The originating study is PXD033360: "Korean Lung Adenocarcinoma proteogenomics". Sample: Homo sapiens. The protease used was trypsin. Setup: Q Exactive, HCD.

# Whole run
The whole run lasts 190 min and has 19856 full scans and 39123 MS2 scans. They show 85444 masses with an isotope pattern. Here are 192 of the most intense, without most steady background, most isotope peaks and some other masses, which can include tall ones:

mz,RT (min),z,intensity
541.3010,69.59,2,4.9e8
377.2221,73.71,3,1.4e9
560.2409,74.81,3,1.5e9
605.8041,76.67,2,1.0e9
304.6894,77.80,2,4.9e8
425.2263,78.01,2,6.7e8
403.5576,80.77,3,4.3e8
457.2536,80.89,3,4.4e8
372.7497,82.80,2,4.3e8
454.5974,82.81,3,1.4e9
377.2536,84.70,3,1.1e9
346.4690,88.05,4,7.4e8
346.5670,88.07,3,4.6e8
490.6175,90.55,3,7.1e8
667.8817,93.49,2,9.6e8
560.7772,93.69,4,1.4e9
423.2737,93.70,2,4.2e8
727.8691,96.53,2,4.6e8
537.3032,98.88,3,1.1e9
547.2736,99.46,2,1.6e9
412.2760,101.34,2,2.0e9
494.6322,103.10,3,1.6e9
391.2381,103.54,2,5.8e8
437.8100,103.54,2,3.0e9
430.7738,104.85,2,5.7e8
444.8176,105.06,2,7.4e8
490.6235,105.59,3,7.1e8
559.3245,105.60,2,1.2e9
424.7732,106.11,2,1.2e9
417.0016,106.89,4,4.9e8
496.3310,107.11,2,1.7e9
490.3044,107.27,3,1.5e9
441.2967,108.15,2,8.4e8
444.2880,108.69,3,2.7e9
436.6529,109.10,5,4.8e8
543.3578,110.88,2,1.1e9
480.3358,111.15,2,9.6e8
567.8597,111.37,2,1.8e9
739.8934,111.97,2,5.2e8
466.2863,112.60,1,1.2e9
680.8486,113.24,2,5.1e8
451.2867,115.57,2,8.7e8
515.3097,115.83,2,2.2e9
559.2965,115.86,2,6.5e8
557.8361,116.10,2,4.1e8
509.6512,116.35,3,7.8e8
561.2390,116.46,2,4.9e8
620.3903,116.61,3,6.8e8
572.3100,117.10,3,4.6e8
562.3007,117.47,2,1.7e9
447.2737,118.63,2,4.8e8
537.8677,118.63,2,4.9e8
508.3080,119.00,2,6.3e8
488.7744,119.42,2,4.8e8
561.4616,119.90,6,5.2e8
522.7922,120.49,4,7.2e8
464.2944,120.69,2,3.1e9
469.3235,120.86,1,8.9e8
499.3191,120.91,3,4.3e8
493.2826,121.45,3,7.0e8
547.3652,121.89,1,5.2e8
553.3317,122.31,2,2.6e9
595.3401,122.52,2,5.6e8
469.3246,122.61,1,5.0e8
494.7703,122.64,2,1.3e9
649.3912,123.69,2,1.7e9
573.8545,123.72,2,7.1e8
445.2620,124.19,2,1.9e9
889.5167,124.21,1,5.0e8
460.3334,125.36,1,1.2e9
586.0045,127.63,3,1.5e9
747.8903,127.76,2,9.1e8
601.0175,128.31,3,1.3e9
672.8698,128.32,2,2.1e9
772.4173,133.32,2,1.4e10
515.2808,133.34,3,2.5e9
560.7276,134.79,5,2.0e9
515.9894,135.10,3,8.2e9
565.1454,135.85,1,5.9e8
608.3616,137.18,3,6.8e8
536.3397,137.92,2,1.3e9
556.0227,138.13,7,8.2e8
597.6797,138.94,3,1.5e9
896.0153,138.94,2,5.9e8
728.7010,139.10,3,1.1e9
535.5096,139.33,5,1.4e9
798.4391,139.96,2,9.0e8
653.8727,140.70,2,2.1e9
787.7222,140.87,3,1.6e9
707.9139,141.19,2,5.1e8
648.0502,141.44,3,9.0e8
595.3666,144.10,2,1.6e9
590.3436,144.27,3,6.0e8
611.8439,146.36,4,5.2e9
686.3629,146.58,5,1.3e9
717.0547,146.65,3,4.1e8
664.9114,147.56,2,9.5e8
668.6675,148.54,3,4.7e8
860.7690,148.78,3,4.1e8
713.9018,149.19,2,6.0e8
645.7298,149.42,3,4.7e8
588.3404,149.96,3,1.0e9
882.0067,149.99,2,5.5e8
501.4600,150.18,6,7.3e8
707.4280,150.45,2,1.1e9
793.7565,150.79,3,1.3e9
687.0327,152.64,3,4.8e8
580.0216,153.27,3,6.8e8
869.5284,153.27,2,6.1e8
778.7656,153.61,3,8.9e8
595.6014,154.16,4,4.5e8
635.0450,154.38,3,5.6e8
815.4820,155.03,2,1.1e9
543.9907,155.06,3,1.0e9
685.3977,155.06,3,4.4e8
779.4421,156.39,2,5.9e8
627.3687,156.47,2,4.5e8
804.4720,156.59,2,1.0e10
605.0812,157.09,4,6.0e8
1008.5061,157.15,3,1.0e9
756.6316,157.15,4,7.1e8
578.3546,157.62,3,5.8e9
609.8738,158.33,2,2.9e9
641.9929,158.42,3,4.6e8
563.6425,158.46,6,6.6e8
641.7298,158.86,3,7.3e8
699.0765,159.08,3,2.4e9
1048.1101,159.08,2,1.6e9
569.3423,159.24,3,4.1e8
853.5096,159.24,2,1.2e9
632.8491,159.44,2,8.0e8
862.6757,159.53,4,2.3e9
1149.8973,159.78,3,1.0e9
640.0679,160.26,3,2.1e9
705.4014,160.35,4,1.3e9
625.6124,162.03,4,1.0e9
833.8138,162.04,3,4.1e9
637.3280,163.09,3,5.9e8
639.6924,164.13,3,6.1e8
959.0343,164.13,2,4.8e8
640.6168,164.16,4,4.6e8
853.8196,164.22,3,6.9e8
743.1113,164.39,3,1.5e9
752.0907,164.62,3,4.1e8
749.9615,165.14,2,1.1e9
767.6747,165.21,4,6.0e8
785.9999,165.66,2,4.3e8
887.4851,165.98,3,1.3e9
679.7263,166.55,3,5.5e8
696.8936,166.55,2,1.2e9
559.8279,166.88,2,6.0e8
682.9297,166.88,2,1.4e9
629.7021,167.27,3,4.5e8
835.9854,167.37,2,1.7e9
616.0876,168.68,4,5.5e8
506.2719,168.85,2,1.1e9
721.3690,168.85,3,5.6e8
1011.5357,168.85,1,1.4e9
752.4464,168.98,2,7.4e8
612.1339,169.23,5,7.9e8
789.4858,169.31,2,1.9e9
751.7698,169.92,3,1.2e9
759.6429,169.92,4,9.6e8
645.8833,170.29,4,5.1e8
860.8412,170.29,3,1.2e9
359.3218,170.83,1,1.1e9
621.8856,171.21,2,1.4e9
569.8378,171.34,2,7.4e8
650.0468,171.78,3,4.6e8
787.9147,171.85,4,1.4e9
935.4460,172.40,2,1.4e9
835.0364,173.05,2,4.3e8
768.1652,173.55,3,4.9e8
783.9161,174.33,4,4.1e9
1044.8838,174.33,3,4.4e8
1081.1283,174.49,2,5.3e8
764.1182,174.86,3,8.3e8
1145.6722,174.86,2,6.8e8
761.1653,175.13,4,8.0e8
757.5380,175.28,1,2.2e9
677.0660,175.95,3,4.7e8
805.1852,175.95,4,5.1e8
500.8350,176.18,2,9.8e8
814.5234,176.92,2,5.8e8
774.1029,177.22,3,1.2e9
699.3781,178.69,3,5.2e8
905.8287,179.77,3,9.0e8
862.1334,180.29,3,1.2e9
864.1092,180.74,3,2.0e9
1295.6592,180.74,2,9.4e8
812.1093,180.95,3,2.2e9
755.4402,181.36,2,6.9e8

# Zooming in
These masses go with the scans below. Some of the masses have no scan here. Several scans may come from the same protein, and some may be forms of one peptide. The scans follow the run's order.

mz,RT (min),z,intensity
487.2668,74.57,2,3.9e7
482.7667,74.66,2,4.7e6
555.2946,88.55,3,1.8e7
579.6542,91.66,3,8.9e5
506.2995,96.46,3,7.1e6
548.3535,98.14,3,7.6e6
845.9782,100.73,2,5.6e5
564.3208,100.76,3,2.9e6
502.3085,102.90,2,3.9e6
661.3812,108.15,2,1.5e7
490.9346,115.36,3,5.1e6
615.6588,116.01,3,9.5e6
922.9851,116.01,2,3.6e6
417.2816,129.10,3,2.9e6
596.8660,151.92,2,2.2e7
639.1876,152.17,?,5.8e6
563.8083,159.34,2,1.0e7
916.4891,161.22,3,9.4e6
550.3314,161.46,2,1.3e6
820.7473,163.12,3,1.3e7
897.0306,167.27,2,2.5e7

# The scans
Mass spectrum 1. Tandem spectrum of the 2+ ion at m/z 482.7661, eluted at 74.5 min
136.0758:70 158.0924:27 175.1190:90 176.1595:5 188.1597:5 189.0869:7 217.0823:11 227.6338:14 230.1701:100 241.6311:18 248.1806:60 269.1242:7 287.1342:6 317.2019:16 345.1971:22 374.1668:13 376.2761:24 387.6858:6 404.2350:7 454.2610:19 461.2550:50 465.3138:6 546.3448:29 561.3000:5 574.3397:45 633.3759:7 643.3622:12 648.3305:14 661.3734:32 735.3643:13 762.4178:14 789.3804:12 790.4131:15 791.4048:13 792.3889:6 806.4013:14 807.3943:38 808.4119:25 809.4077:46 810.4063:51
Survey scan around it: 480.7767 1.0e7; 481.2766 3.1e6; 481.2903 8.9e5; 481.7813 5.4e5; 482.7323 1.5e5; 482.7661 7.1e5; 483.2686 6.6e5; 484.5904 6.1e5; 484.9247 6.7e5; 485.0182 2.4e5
Proposed peptides:
- (+229.16)-SSGLSER | more likely than not, 70%
- (+229.16)-SSGISER | less likely, 25%
From: Hemicentin-1 (HMCN1, Q96RW7) (or a close relative)
Fragment ions (first sequence):
158.0924 y1-NH3
175.1190 y1
230.1701 intact tag
287.1342 y2-NH3
317.2019 b1
374.1668 y3-NH3
404.2350 b2
461.2550 b3
546.3448 a4
561.3000 y5
574.3397 b4
633.3759 a5
643.3622 b5-H2O
648.3305 y6
661.3734 b5
762.4178 a6
790.4131 b6

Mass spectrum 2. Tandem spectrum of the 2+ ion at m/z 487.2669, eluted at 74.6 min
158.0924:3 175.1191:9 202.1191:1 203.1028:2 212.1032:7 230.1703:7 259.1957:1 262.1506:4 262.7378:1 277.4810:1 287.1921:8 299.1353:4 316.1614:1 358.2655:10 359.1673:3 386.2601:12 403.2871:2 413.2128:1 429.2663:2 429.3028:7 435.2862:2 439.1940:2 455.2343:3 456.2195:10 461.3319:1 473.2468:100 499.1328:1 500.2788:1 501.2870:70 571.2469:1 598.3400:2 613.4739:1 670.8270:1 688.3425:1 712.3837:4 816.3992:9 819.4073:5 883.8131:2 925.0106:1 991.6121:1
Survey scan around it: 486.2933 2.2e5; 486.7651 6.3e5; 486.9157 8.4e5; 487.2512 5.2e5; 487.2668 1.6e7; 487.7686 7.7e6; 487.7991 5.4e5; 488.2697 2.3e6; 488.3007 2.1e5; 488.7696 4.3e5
Proposed peptides:
- (+229.16)-GVDPNSR | almost certain, 99%
From: Jupiter microtubule associated homolog 1 (JPT1, Q9UK76)
Fragment ions:
158.0924 y1-NH3
175.1191 y1
212.1032 int PN
230.1703 intact tag
259.1957 a1
262.1506 y2
287.1921 b1
299.1353 int PNS
358.2655 a2
359.1673 y3-NH3
386.2601 b2
455.2343 y4-H2O
456.2195 y4-NH3
473.2468 y4
501.2870 b3
571.2469 y5-NH3
598.3400 b4
712.3837 b5

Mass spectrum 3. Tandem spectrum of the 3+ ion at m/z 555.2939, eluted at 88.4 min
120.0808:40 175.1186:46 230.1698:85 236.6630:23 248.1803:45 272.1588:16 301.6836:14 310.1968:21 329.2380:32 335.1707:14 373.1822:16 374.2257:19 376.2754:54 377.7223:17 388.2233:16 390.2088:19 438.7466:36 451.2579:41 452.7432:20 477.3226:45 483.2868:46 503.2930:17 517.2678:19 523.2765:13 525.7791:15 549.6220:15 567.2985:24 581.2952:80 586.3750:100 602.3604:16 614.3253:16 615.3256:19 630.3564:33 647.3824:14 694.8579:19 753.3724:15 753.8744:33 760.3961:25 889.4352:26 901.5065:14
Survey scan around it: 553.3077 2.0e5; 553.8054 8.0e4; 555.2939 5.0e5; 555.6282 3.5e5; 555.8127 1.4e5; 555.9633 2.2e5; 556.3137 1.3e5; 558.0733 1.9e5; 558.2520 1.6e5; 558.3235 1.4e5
Proposed peptides:
- (+229.16)-RNFQEEQINTR | almost certain, 99%
From: DnaJ homolog subfamily C member 10 (DNAJC10, Q8IXB1)
Fragment ions:
120.0808 imm. F
175.1186 y1
230.1698 intact tag
373.1822 y3-NH3
388.2233 b4(2+)
390.2088 y3
452.7432 b5(2+)
483.2868 b2-NH3
503.2930 y4
517.2678 b6(2+)
549.6220 precursor-NH3(3+)
581.2952 b7(2+)
614.3253 y5-NH3
630.3564 b3-NH3
647.3824 b3
694.8579 b9(2+)
760.3961 y6
889.4352 y7

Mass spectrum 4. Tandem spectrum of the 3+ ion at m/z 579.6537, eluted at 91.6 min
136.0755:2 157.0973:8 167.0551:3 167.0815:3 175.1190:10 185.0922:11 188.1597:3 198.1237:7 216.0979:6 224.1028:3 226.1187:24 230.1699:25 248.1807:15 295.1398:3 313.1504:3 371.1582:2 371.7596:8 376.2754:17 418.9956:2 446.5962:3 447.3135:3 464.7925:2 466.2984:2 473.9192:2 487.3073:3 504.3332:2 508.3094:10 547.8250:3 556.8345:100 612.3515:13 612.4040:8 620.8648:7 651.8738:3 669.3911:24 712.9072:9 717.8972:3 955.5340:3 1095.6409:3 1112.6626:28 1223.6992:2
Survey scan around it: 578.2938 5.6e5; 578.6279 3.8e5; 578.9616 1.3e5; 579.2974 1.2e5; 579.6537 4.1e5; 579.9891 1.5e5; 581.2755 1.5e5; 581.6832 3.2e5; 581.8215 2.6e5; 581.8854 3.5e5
Proposed peptides:
- AGSPSPQPSGELPRK(+229.16) | almost certain, 99%
From: Rho GTPase-activating protein 45 (ARHGAP45, Q92619)
Fragment ions:
157.0973 int SP-CO
167.0815 int SP-H2O
185.0922 int SP
198.1237 int PQ-CO
216.0979 b3
226.1187 int PQ
230.1699 intact tag
295.1398 b4-H2O
313.1504 b4
371.1582 int PSGE
371.7596 y4(2+)
376.2754 y1
464.7925 y6(2+)
508.3094 y7(2+)
547.8250 y8-H2O(2+)
556.8345 y8(2+)
612.3515 y9-NH3(2+)
612.4040 y3-NH3
620.8648 y9(2+)
669.3911 y10(2+)
712.9072 y11(2+)
1095.6409 y8-NH3
1112.6626 y8
1223.6992 y9-NH3

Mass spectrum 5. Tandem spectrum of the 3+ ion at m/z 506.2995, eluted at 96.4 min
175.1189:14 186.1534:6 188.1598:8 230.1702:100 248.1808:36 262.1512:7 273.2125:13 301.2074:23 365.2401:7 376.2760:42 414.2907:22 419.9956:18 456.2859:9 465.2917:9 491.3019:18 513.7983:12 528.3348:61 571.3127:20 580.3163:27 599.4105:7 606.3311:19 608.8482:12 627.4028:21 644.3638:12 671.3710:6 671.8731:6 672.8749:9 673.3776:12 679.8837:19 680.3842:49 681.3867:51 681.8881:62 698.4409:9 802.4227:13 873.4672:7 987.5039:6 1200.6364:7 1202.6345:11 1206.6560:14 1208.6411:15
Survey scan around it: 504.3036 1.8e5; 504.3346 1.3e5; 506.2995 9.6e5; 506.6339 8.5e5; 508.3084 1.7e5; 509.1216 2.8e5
Proposed peptides:
- (+229.16)-AINVAGRDDK(+229.16) | almost certain, 99%
From: Hemicentin-1 (HMCN1, Q96RW7)
Fragment ions:
230.1702 intact tag
273.2125 a1
301.2074 b1
376.2760 y1
414.2907 b2
456.2859 b7(2+)
491.3019 y2
513.7983 b8(2+)
528.3348 b3
571.3127 b9(2+)
599.4105 a4
606.3311 y3
608.8482 y9(2+)
627.4028 b4
698.4409 b5
802.4227 y5-NH3
873.4672 y6-NH3

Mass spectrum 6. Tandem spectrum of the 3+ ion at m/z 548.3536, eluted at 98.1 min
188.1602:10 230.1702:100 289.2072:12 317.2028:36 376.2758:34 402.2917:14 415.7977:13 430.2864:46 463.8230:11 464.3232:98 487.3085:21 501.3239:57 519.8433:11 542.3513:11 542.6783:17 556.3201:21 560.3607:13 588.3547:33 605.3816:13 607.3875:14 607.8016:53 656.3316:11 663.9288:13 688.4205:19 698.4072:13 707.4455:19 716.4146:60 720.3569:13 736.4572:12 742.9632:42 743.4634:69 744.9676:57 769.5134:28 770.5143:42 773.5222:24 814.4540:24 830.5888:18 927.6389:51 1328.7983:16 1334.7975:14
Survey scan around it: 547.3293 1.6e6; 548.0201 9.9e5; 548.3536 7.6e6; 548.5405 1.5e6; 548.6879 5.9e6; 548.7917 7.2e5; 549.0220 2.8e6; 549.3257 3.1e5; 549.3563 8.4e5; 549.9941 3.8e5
Proposed peptides:
- (+229.16)-SLGTQPPK(+229.16)K(+229.16) | almost certain, 99%
From: Nucleolar and coiled-body phosphoprotein 1 (NOLC1, Q14978)
Fragment ions:
230.1702 intact tag
289.2072 a1
317.2028 b1
376.2758 y1
402.2917 a2
415.7977 y3(2+)
430.2864 b2
464.3232 y4(2+)
487.3085 b3
519.8433 y5-NH3(2+)
542.3513 precursor-H2O(3+)
542.6783 precursor-NH3(3+)
560.3607 a4
588.3547 b4
607.3875 y7(2+)
663.9288 y8(2+)
688.4205 a5
698.4072 b5-H2O
716.4146 b5
830.5888 y3
927.6389 y4

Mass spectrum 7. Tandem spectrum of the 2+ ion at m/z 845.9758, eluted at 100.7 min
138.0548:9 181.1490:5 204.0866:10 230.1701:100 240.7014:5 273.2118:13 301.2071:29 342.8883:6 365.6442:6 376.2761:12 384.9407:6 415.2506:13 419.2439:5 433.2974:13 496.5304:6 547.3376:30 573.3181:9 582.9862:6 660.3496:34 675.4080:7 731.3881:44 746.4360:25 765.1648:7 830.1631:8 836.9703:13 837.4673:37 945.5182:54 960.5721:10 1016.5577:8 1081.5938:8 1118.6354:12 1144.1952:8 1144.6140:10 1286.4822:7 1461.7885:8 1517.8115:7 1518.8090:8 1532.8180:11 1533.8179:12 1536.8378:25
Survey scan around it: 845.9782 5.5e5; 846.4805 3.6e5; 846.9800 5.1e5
Proposed peptides:
- (+229.16)-ANGTSALTAQNGK(+229.16) | almost certain, 99%
From: Nucleolar and coiled-body phosphoprotein 1 (NOLC1, Q14978)
Fragment ions:
230.1701 intact tag
273.2118 a1
301.2071 b1
376.2761 y1
415.2506 b2
433.2974 y2
547.3376 y3
573.3181 b4
660.3496 b5
731.3881 b6
746.4360 y5
836.9703 precursor-H2O(2+)
837.4673 precursor-NH3(2+)
945.5182 b8
960.5721 y7
1016.5577 b9
1118.6354 y9
1144.6140 b10

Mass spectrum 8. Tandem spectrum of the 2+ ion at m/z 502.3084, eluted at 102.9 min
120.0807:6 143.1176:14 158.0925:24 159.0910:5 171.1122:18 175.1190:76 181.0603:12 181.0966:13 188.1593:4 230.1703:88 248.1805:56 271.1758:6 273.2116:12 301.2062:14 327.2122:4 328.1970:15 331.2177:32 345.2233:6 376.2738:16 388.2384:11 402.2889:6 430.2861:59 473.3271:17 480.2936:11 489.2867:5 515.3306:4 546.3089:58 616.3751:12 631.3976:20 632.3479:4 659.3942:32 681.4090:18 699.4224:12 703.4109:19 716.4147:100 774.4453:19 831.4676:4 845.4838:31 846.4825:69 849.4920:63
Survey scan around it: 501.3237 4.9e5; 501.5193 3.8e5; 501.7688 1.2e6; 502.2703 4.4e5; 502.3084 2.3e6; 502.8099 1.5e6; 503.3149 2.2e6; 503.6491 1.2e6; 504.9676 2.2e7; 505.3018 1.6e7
Proposed peptides:
- (+229.16)-ASTGLGIR | almost certain, 99%
From: Cytosolic iron-sulfur assembly component 3 (CIAO3, Q9H6Q4)
Fragment ions:
158.0925 y1-NH3
175.1190 y1
230.1703 intact tag
271.1758 y2-NH3
273.2116 a1
301.2062 b1
327.2122 y3-H2O
328.1970 y3-NH3
345.2233 y3
388.2384 b2
489.2867 b3
515.3306 y5
546.3089 b4
616.3751 y6
631.3976 a5
659.3942 b5
703.4109 y7
716.4147 b6

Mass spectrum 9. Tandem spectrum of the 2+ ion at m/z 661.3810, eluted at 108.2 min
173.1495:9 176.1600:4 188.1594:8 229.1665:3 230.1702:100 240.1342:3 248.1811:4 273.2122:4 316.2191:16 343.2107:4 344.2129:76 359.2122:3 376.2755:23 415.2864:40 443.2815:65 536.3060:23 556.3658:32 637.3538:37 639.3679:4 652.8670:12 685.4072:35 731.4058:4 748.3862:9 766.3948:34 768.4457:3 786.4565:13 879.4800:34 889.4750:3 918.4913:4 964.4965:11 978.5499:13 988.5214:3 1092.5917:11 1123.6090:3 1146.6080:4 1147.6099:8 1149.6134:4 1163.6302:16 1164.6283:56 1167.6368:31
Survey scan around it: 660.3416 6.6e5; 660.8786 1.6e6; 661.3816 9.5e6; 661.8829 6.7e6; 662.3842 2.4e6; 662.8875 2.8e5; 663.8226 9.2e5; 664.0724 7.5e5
Proposed peptides:
- (+229.16)-NVIETC(+57.02)K(+229.16) | almost certain, 99%
From: Sterol-4-alpha-carboxylate 3-dehydrogenase, decarboxylating (NSDHL, Q15738)
Fragment ions:
230.1702 intact tag
316.2191 a1
344.2129 b1
376.2755 y1
415.2864 a2
443.2815 b2
536.3060 y2
556.3658 b3
637.3538 y3
652.8670 precursor-NH3(2+)
685.4072 b4
748.3862 y4-H2O
766.3948 y4
768.4457 b5-H2O
786.4565 b5
879.4800 y5
978.5499 y6

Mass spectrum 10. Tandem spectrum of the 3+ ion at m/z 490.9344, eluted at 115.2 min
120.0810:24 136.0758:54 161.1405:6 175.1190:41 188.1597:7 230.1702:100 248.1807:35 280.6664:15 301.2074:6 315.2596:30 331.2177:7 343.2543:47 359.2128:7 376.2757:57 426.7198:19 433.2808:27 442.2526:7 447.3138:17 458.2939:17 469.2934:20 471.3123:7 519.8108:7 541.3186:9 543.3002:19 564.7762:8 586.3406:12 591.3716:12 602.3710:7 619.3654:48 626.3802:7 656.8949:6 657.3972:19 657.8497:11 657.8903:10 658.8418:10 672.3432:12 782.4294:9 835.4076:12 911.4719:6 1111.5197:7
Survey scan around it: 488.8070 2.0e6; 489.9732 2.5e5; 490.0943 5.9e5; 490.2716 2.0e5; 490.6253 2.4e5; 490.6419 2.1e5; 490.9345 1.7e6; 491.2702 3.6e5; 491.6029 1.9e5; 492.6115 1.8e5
Proposed peptides:
- (+229.16)-IFEYETQRR | almost certain, 99%
From: Emerin (EMD, P50402)
Fragment ions:
120.0810 imm. F
136.0758 imm. Y
175.1190 y1
230.1702 intact tag
280.6664 y4(2+)
315.2596 a1
331.2177 y2
343.2543 b1
426.7198 y6(2+)
442.2526 y3-NH3
543.3002 y4-NH3
564.7762 y8(2+)
591.3716 a3
619.3654 b3
672.3432 y5-NH3
782.4294 b4
835.4076 y6-NH3
911.4719 b5
1111.5197 y8-NH3

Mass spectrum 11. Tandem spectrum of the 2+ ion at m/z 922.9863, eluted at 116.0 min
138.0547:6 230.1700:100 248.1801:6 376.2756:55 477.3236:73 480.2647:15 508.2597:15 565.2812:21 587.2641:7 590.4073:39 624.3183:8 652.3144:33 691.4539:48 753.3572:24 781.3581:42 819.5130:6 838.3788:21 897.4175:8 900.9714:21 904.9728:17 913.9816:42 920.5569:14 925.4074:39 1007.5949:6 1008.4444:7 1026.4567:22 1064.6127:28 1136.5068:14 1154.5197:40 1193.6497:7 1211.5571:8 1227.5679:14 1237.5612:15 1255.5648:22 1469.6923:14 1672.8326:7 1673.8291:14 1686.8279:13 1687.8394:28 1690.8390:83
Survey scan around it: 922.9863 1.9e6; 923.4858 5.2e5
Proposed peptides:
- (+229.16)-YS(+27.99)GSEGSTQTLTK(+229.16) | highly likely, 85%
- anything else | less likely, 15%
From: Protein S100-P (S100P, P25815)
Fragment ions:
230.1700 intact tag
376.2756 y1
477.3236 y2
480.2647 a2
508.2597 b2
565.2812 b3
590.4073 y3
624.3183 a4
652.3144 b4
691.4539 y4
753.3572 a5
781.3581 b5
819.5130 y5
838.3788 b6
897.4175 a7
913.9816 precursor-H2O(2+)
920.5569 y6
925.4074 b7
1007.5949 y7
1008.4444 b8-H2O
1026.4567 b8
1064.6127 y8
1136.5068 b9-H2O
1154.5197 b9
1193.6497 y9
1227.5679 a10
1237.5612 b10-H2O
1255.5648 b10
1469.6923 b12

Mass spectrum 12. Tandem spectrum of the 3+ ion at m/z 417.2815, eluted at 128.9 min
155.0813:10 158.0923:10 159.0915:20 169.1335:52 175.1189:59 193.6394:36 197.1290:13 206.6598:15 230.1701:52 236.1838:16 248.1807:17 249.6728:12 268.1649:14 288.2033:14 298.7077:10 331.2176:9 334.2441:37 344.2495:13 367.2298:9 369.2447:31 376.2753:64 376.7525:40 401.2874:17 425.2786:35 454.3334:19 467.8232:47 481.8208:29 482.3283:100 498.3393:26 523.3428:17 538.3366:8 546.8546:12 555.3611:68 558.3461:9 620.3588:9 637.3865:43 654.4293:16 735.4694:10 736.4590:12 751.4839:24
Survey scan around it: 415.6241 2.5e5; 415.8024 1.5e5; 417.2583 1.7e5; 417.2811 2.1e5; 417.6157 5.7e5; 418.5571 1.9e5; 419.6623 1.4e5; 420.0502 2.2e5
Proposed peptides:
- (+229.16)-RLPVGPLLR | almost certain, 99%
From: Polyamine-transporting ATPase 13A2 (ATP13A2, Q9NQ11)
Fragment ions:
155.0813 int GP
158.0923 y1-NH3
169.1335 int PV-CO
175.1189 y1
193.6394 b1(2+)
197.1290 int PV
230.1701 intact tag
249.6728 y4(2+)
268.1649 int GPL
288.2033 y2
298.7077 b3(2+)
376.7525 b5(2+)
401.2874 y3
425.2786 b6(2+)
481.8208 b7(2+)
482.3283 b2-NH3
498.3393 y4
538.3366 y5-NH3
555.3611 y5
654.4293 y6
735.4694 b5-NH3
751.4839 y7

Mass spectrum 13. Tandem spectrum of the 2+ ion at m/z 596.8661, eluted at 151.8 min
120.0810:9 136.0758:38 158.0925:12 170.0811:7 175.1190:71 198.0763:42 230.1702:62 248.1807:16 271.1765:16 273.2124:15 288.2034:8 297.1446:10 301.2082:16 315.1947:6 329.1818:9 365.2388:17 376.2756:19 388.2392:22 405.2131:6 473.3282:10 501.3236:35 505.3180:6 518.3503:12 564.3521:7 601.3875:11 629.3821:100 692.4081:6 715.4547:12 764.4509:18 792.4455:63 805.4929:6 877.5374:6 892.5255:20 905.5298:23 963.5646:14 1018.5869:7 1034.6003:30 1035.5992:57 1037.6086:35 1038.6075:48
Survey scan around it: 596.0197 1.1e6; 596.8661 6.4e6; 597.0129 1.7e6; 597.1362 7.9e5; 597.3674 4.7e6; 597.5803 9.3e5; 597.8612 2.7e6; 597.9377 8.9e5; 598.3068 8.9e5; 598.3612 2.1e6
Proposed peptides:
- (+229.16)-ASLQYLLR | almost certain, 99%
From: Rho GTPase-activating protein 45 (ARHGAP45, Q92619)
Fragment ions:
136.0758 imm. Y
158.0925 y1-NH3
175.1190 y1
230.1702 intact tag
271.1765 y2-NH3
273.2124 a1
288.2034 y2
301.2082 b1
329.1818 int SLQ
388.2392 b2
405.2131 int LQY
473.3282 a3
501.3236 b3
564.3521 y4
601.3875 a4
629.3821 b4
692.4081 y5
764.4509 a5
792.4455 b5
805.4929 y6
877.5374 a6
892.5255 y7
905.5298 b6

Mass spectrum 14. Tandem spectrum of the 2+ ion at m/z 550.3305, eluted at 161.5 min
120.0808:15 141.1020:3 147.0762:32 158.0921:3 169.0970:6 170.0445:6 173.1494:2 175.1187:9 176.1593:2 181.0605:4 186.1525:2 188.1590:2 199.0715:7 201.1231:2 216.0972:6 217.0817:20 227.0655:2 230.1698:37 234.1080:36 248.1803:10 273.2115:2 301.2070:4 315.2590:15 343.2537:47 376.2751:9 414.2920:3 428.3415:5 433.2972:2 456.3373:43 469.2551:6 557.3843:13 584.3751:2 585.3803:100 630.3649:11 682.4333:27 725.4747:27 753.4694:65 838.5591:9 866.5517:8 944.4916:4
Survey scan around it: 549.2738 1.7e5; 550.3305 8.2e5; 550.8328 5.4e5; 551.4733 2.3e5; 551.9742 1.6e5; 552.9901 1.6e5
Proposed peptides:
- (+229.16)-LLEPALSQ | almost certain, 99%
From: Folylpolyglutamate synthase, mitochondrial (FPGS, Q05932)
Fragment ions:
141.1020 int PA-CO
147.0762 y1
169.0970 int PA
201.1231 int LS
216.0972 y2-H2O
217.0817 y2-NH3
230.1698 intact tag
234.1080 y2
315.2590 a1
343.2537 b1
428.3415 a2
456.3373 b2
557.3843 a3
585.3803 b3
682.4333 b4
725.4747 a5
753.4694 b5
838.5591 a6
866.5517 b6

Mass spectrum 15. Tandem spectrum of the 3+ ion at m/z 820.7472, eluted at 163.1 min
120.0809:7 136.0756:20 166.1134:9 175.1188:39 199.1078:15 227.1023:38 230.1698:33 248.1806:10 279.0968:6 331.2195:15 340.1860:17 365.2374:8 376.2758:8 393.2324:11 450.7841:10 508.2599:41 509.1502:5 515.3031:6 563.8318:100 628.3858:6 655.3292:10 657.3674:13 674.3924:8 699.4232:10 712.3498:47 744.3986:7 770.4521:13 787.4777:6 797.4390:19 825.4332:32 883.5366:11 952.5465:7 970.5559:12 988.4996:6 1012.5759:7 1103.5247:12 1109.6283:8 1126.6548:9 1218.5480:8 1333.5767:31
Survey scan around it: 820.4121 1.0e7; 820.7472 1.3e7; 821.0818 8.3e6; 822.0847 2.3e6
Proposed peptides:
- (+229.16)-YDFGIYDDDPEIITLERR at M+1 | almost certain, 99%
From: DnaJ homolog subfamily C member 10 (DNAJC10, Q8IXB1)
Fragment ions:
120.0809 imm. F
136.0756 imm. Y
166.1134 y2(2+)
175.1188 y1
199.1078 int PE-CO
227.1023 int PE
230.1698 intact tag
279.0968 int YD
331.2195 y2
340.1860 int PEI
365.2374 a1
393.2324 b1
450.7841 y7(2+)
508.2599 b2
509.1502 int YDDD
515.3031 y8(2+)
563.8318 y9(2+)
655.3292 b3
657.3674 y5-NH3
674.3924 y5
712.3498 b4
770.4521 y6-NH3
787.4777 y6
797.4390 a5
825.4332 b5
883.5366 y7-NH3
988.4996 b6
1012.5759 y8-NH3
1103.5247 b7
1109.6283 y9-NH3
1126.6548 y9
1218.5480 b8
1333.5767 b9

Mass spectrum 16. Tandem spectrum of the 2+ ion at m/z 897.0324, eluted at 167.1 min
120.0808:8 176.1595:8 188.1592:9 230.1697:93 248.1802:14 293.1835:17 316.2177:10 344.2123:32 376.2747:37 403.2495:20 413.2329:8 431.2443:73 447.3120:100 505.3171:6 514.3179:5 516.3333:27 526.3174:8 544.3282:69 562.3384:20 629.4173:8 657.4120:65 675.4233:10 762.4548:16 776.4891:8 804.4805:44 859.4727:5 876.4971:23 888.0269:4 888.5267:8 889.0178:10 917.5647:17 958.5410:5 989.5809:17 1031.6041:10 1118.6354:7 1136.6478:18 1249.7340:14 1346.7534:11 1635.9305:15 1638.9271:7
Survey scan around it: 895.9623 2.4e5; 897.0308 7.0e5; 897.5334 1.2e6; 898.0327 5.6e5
Proposed peptides:
- (+229.16)-NSILFLNSLDAK(+229.16) | almost certain, 99%
From: DnaJ homolog subfamily C member 10 (DNAJC10, Q8IXB1)
Fragment ions:
120.0808 imm. F
230.1697 intact tag
316.2177 a1
344.2123 b1
376.2747 y1
403.2495 a2
413.2329 b2-H2O
431.2443 b2
447.3120 y2
516.3333 a3
526.3174 b3-H2O
544.3282 b3
562.3384 y3
629.4173 a4
657.4120 b4
675.4233 y4
762.4548 y5
776.4891 a5
804.4805 b5
859.4727 y6-NH3
876.4971 y6
888.0269 precursor-H2O(2+)
888.5267 precursor-H2O(2+) iso1
917.5647 b6
989.5809 y7
1031.6041 b7
1118.6354 b8
1136.6478 y8
1249.7340 y9
1346.7534 b10

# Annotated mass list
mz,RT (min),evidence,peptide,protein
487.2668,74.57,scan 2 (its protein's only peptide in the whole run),(+229.16)-GVDPNSR,JPT1 (rests on one peptide)
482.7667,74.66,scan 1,(+229.16)-SSGLSER (I or L uncertain),HMCN1 (or a close relative)
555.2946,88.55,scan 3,(+229.16)-RNFQEEQINTR,DNAJC10
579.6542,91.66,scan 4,AGSPSPQPSGELPRK(+229.16),ARHGAP45
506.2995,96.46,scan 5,(+229.16)-AINVAGRDDK(+229.16),HMCN1
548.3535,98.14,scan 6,(+229.16)-SLGTQPPK(+229.16)K(+229.16),NOLC1
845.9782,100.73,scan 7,(+229.16)-ANGTSALTAQNGK(+229.16),NOLC1
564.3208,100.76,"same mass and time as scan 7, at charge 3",(+229.16)-ANGTSALTAQNGK(+229.16),NOLC1
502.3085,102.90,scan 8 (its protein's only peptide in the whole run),(+229.16)-ASTGLGIR,CIAO3 (rests on one peptide)
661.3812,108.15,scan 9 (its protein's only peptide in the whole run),(+229.16)-NVIETC(+57.02)K(+229.16),NSDHL (rests on one peptide)
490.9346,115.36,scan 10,(+229.16)-IFEYETQRR,EMD
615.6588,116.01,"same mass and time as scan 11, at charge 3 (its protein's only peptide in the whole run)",(+229.16)-YS(+27.99)GSEGSTQTLTK(+229.16),S100P (rests on one peptide)
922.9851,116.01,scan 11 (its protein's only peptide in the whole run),(+229.16)-YS(+27.99)GSEGSTQTLTK(+229.16),S100P (rests on one peptide)
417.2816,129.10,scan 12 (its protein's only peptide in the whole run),(+229.16)-RLPVGPLLR,ATP13A2 (rests on one peptide)
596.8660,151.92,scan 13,(+229.16)-ASLQYLLR,ARHGAP45
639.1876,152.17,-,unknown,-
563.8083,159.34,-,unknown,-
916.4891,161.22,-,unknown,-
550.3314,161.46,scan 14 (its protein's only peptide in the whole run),(+229.16)-LLEPALSQ,FPGS (rests on one peptide)
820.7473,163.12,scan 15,(+229.16)-YDFGIYDDDPEIITLERR at M+1,DNAJC10
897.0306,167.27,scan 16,(+229.16)-NSILFLNSLDAK(+229.16),DNAJC10

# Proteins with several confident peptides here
- Scans 1 and 5: 2 peptides of Hemicentin-1 (HMCN1, Q96RW7). These scans cover residues 1830-1836 and 3132-3141 of its 5635 residues. 1 of the peptides could also come from a close relative.
- Scans 3, 15 and 16: 3 peptides of DnaJ homolog subfamily C member 10 (DNAJC10, Q8IXB1). These scans cover residues 120-137, 326-337 and 756-766 of its 793 residues.
- Scans 4 and 13: 2 peptides of Rho GTPase-activating protein 45 (ARHGAP45, Q92619). These scans cover residues 21-35 and 904-911 of its 1136 residues.
- Scans 6 and 7: 2 peptides of Nucleolar and coiled-body phosphoprotein 1 (NOLC1, Q14978). These scans cover residues 303-311 and 546-558 of its 699 residues.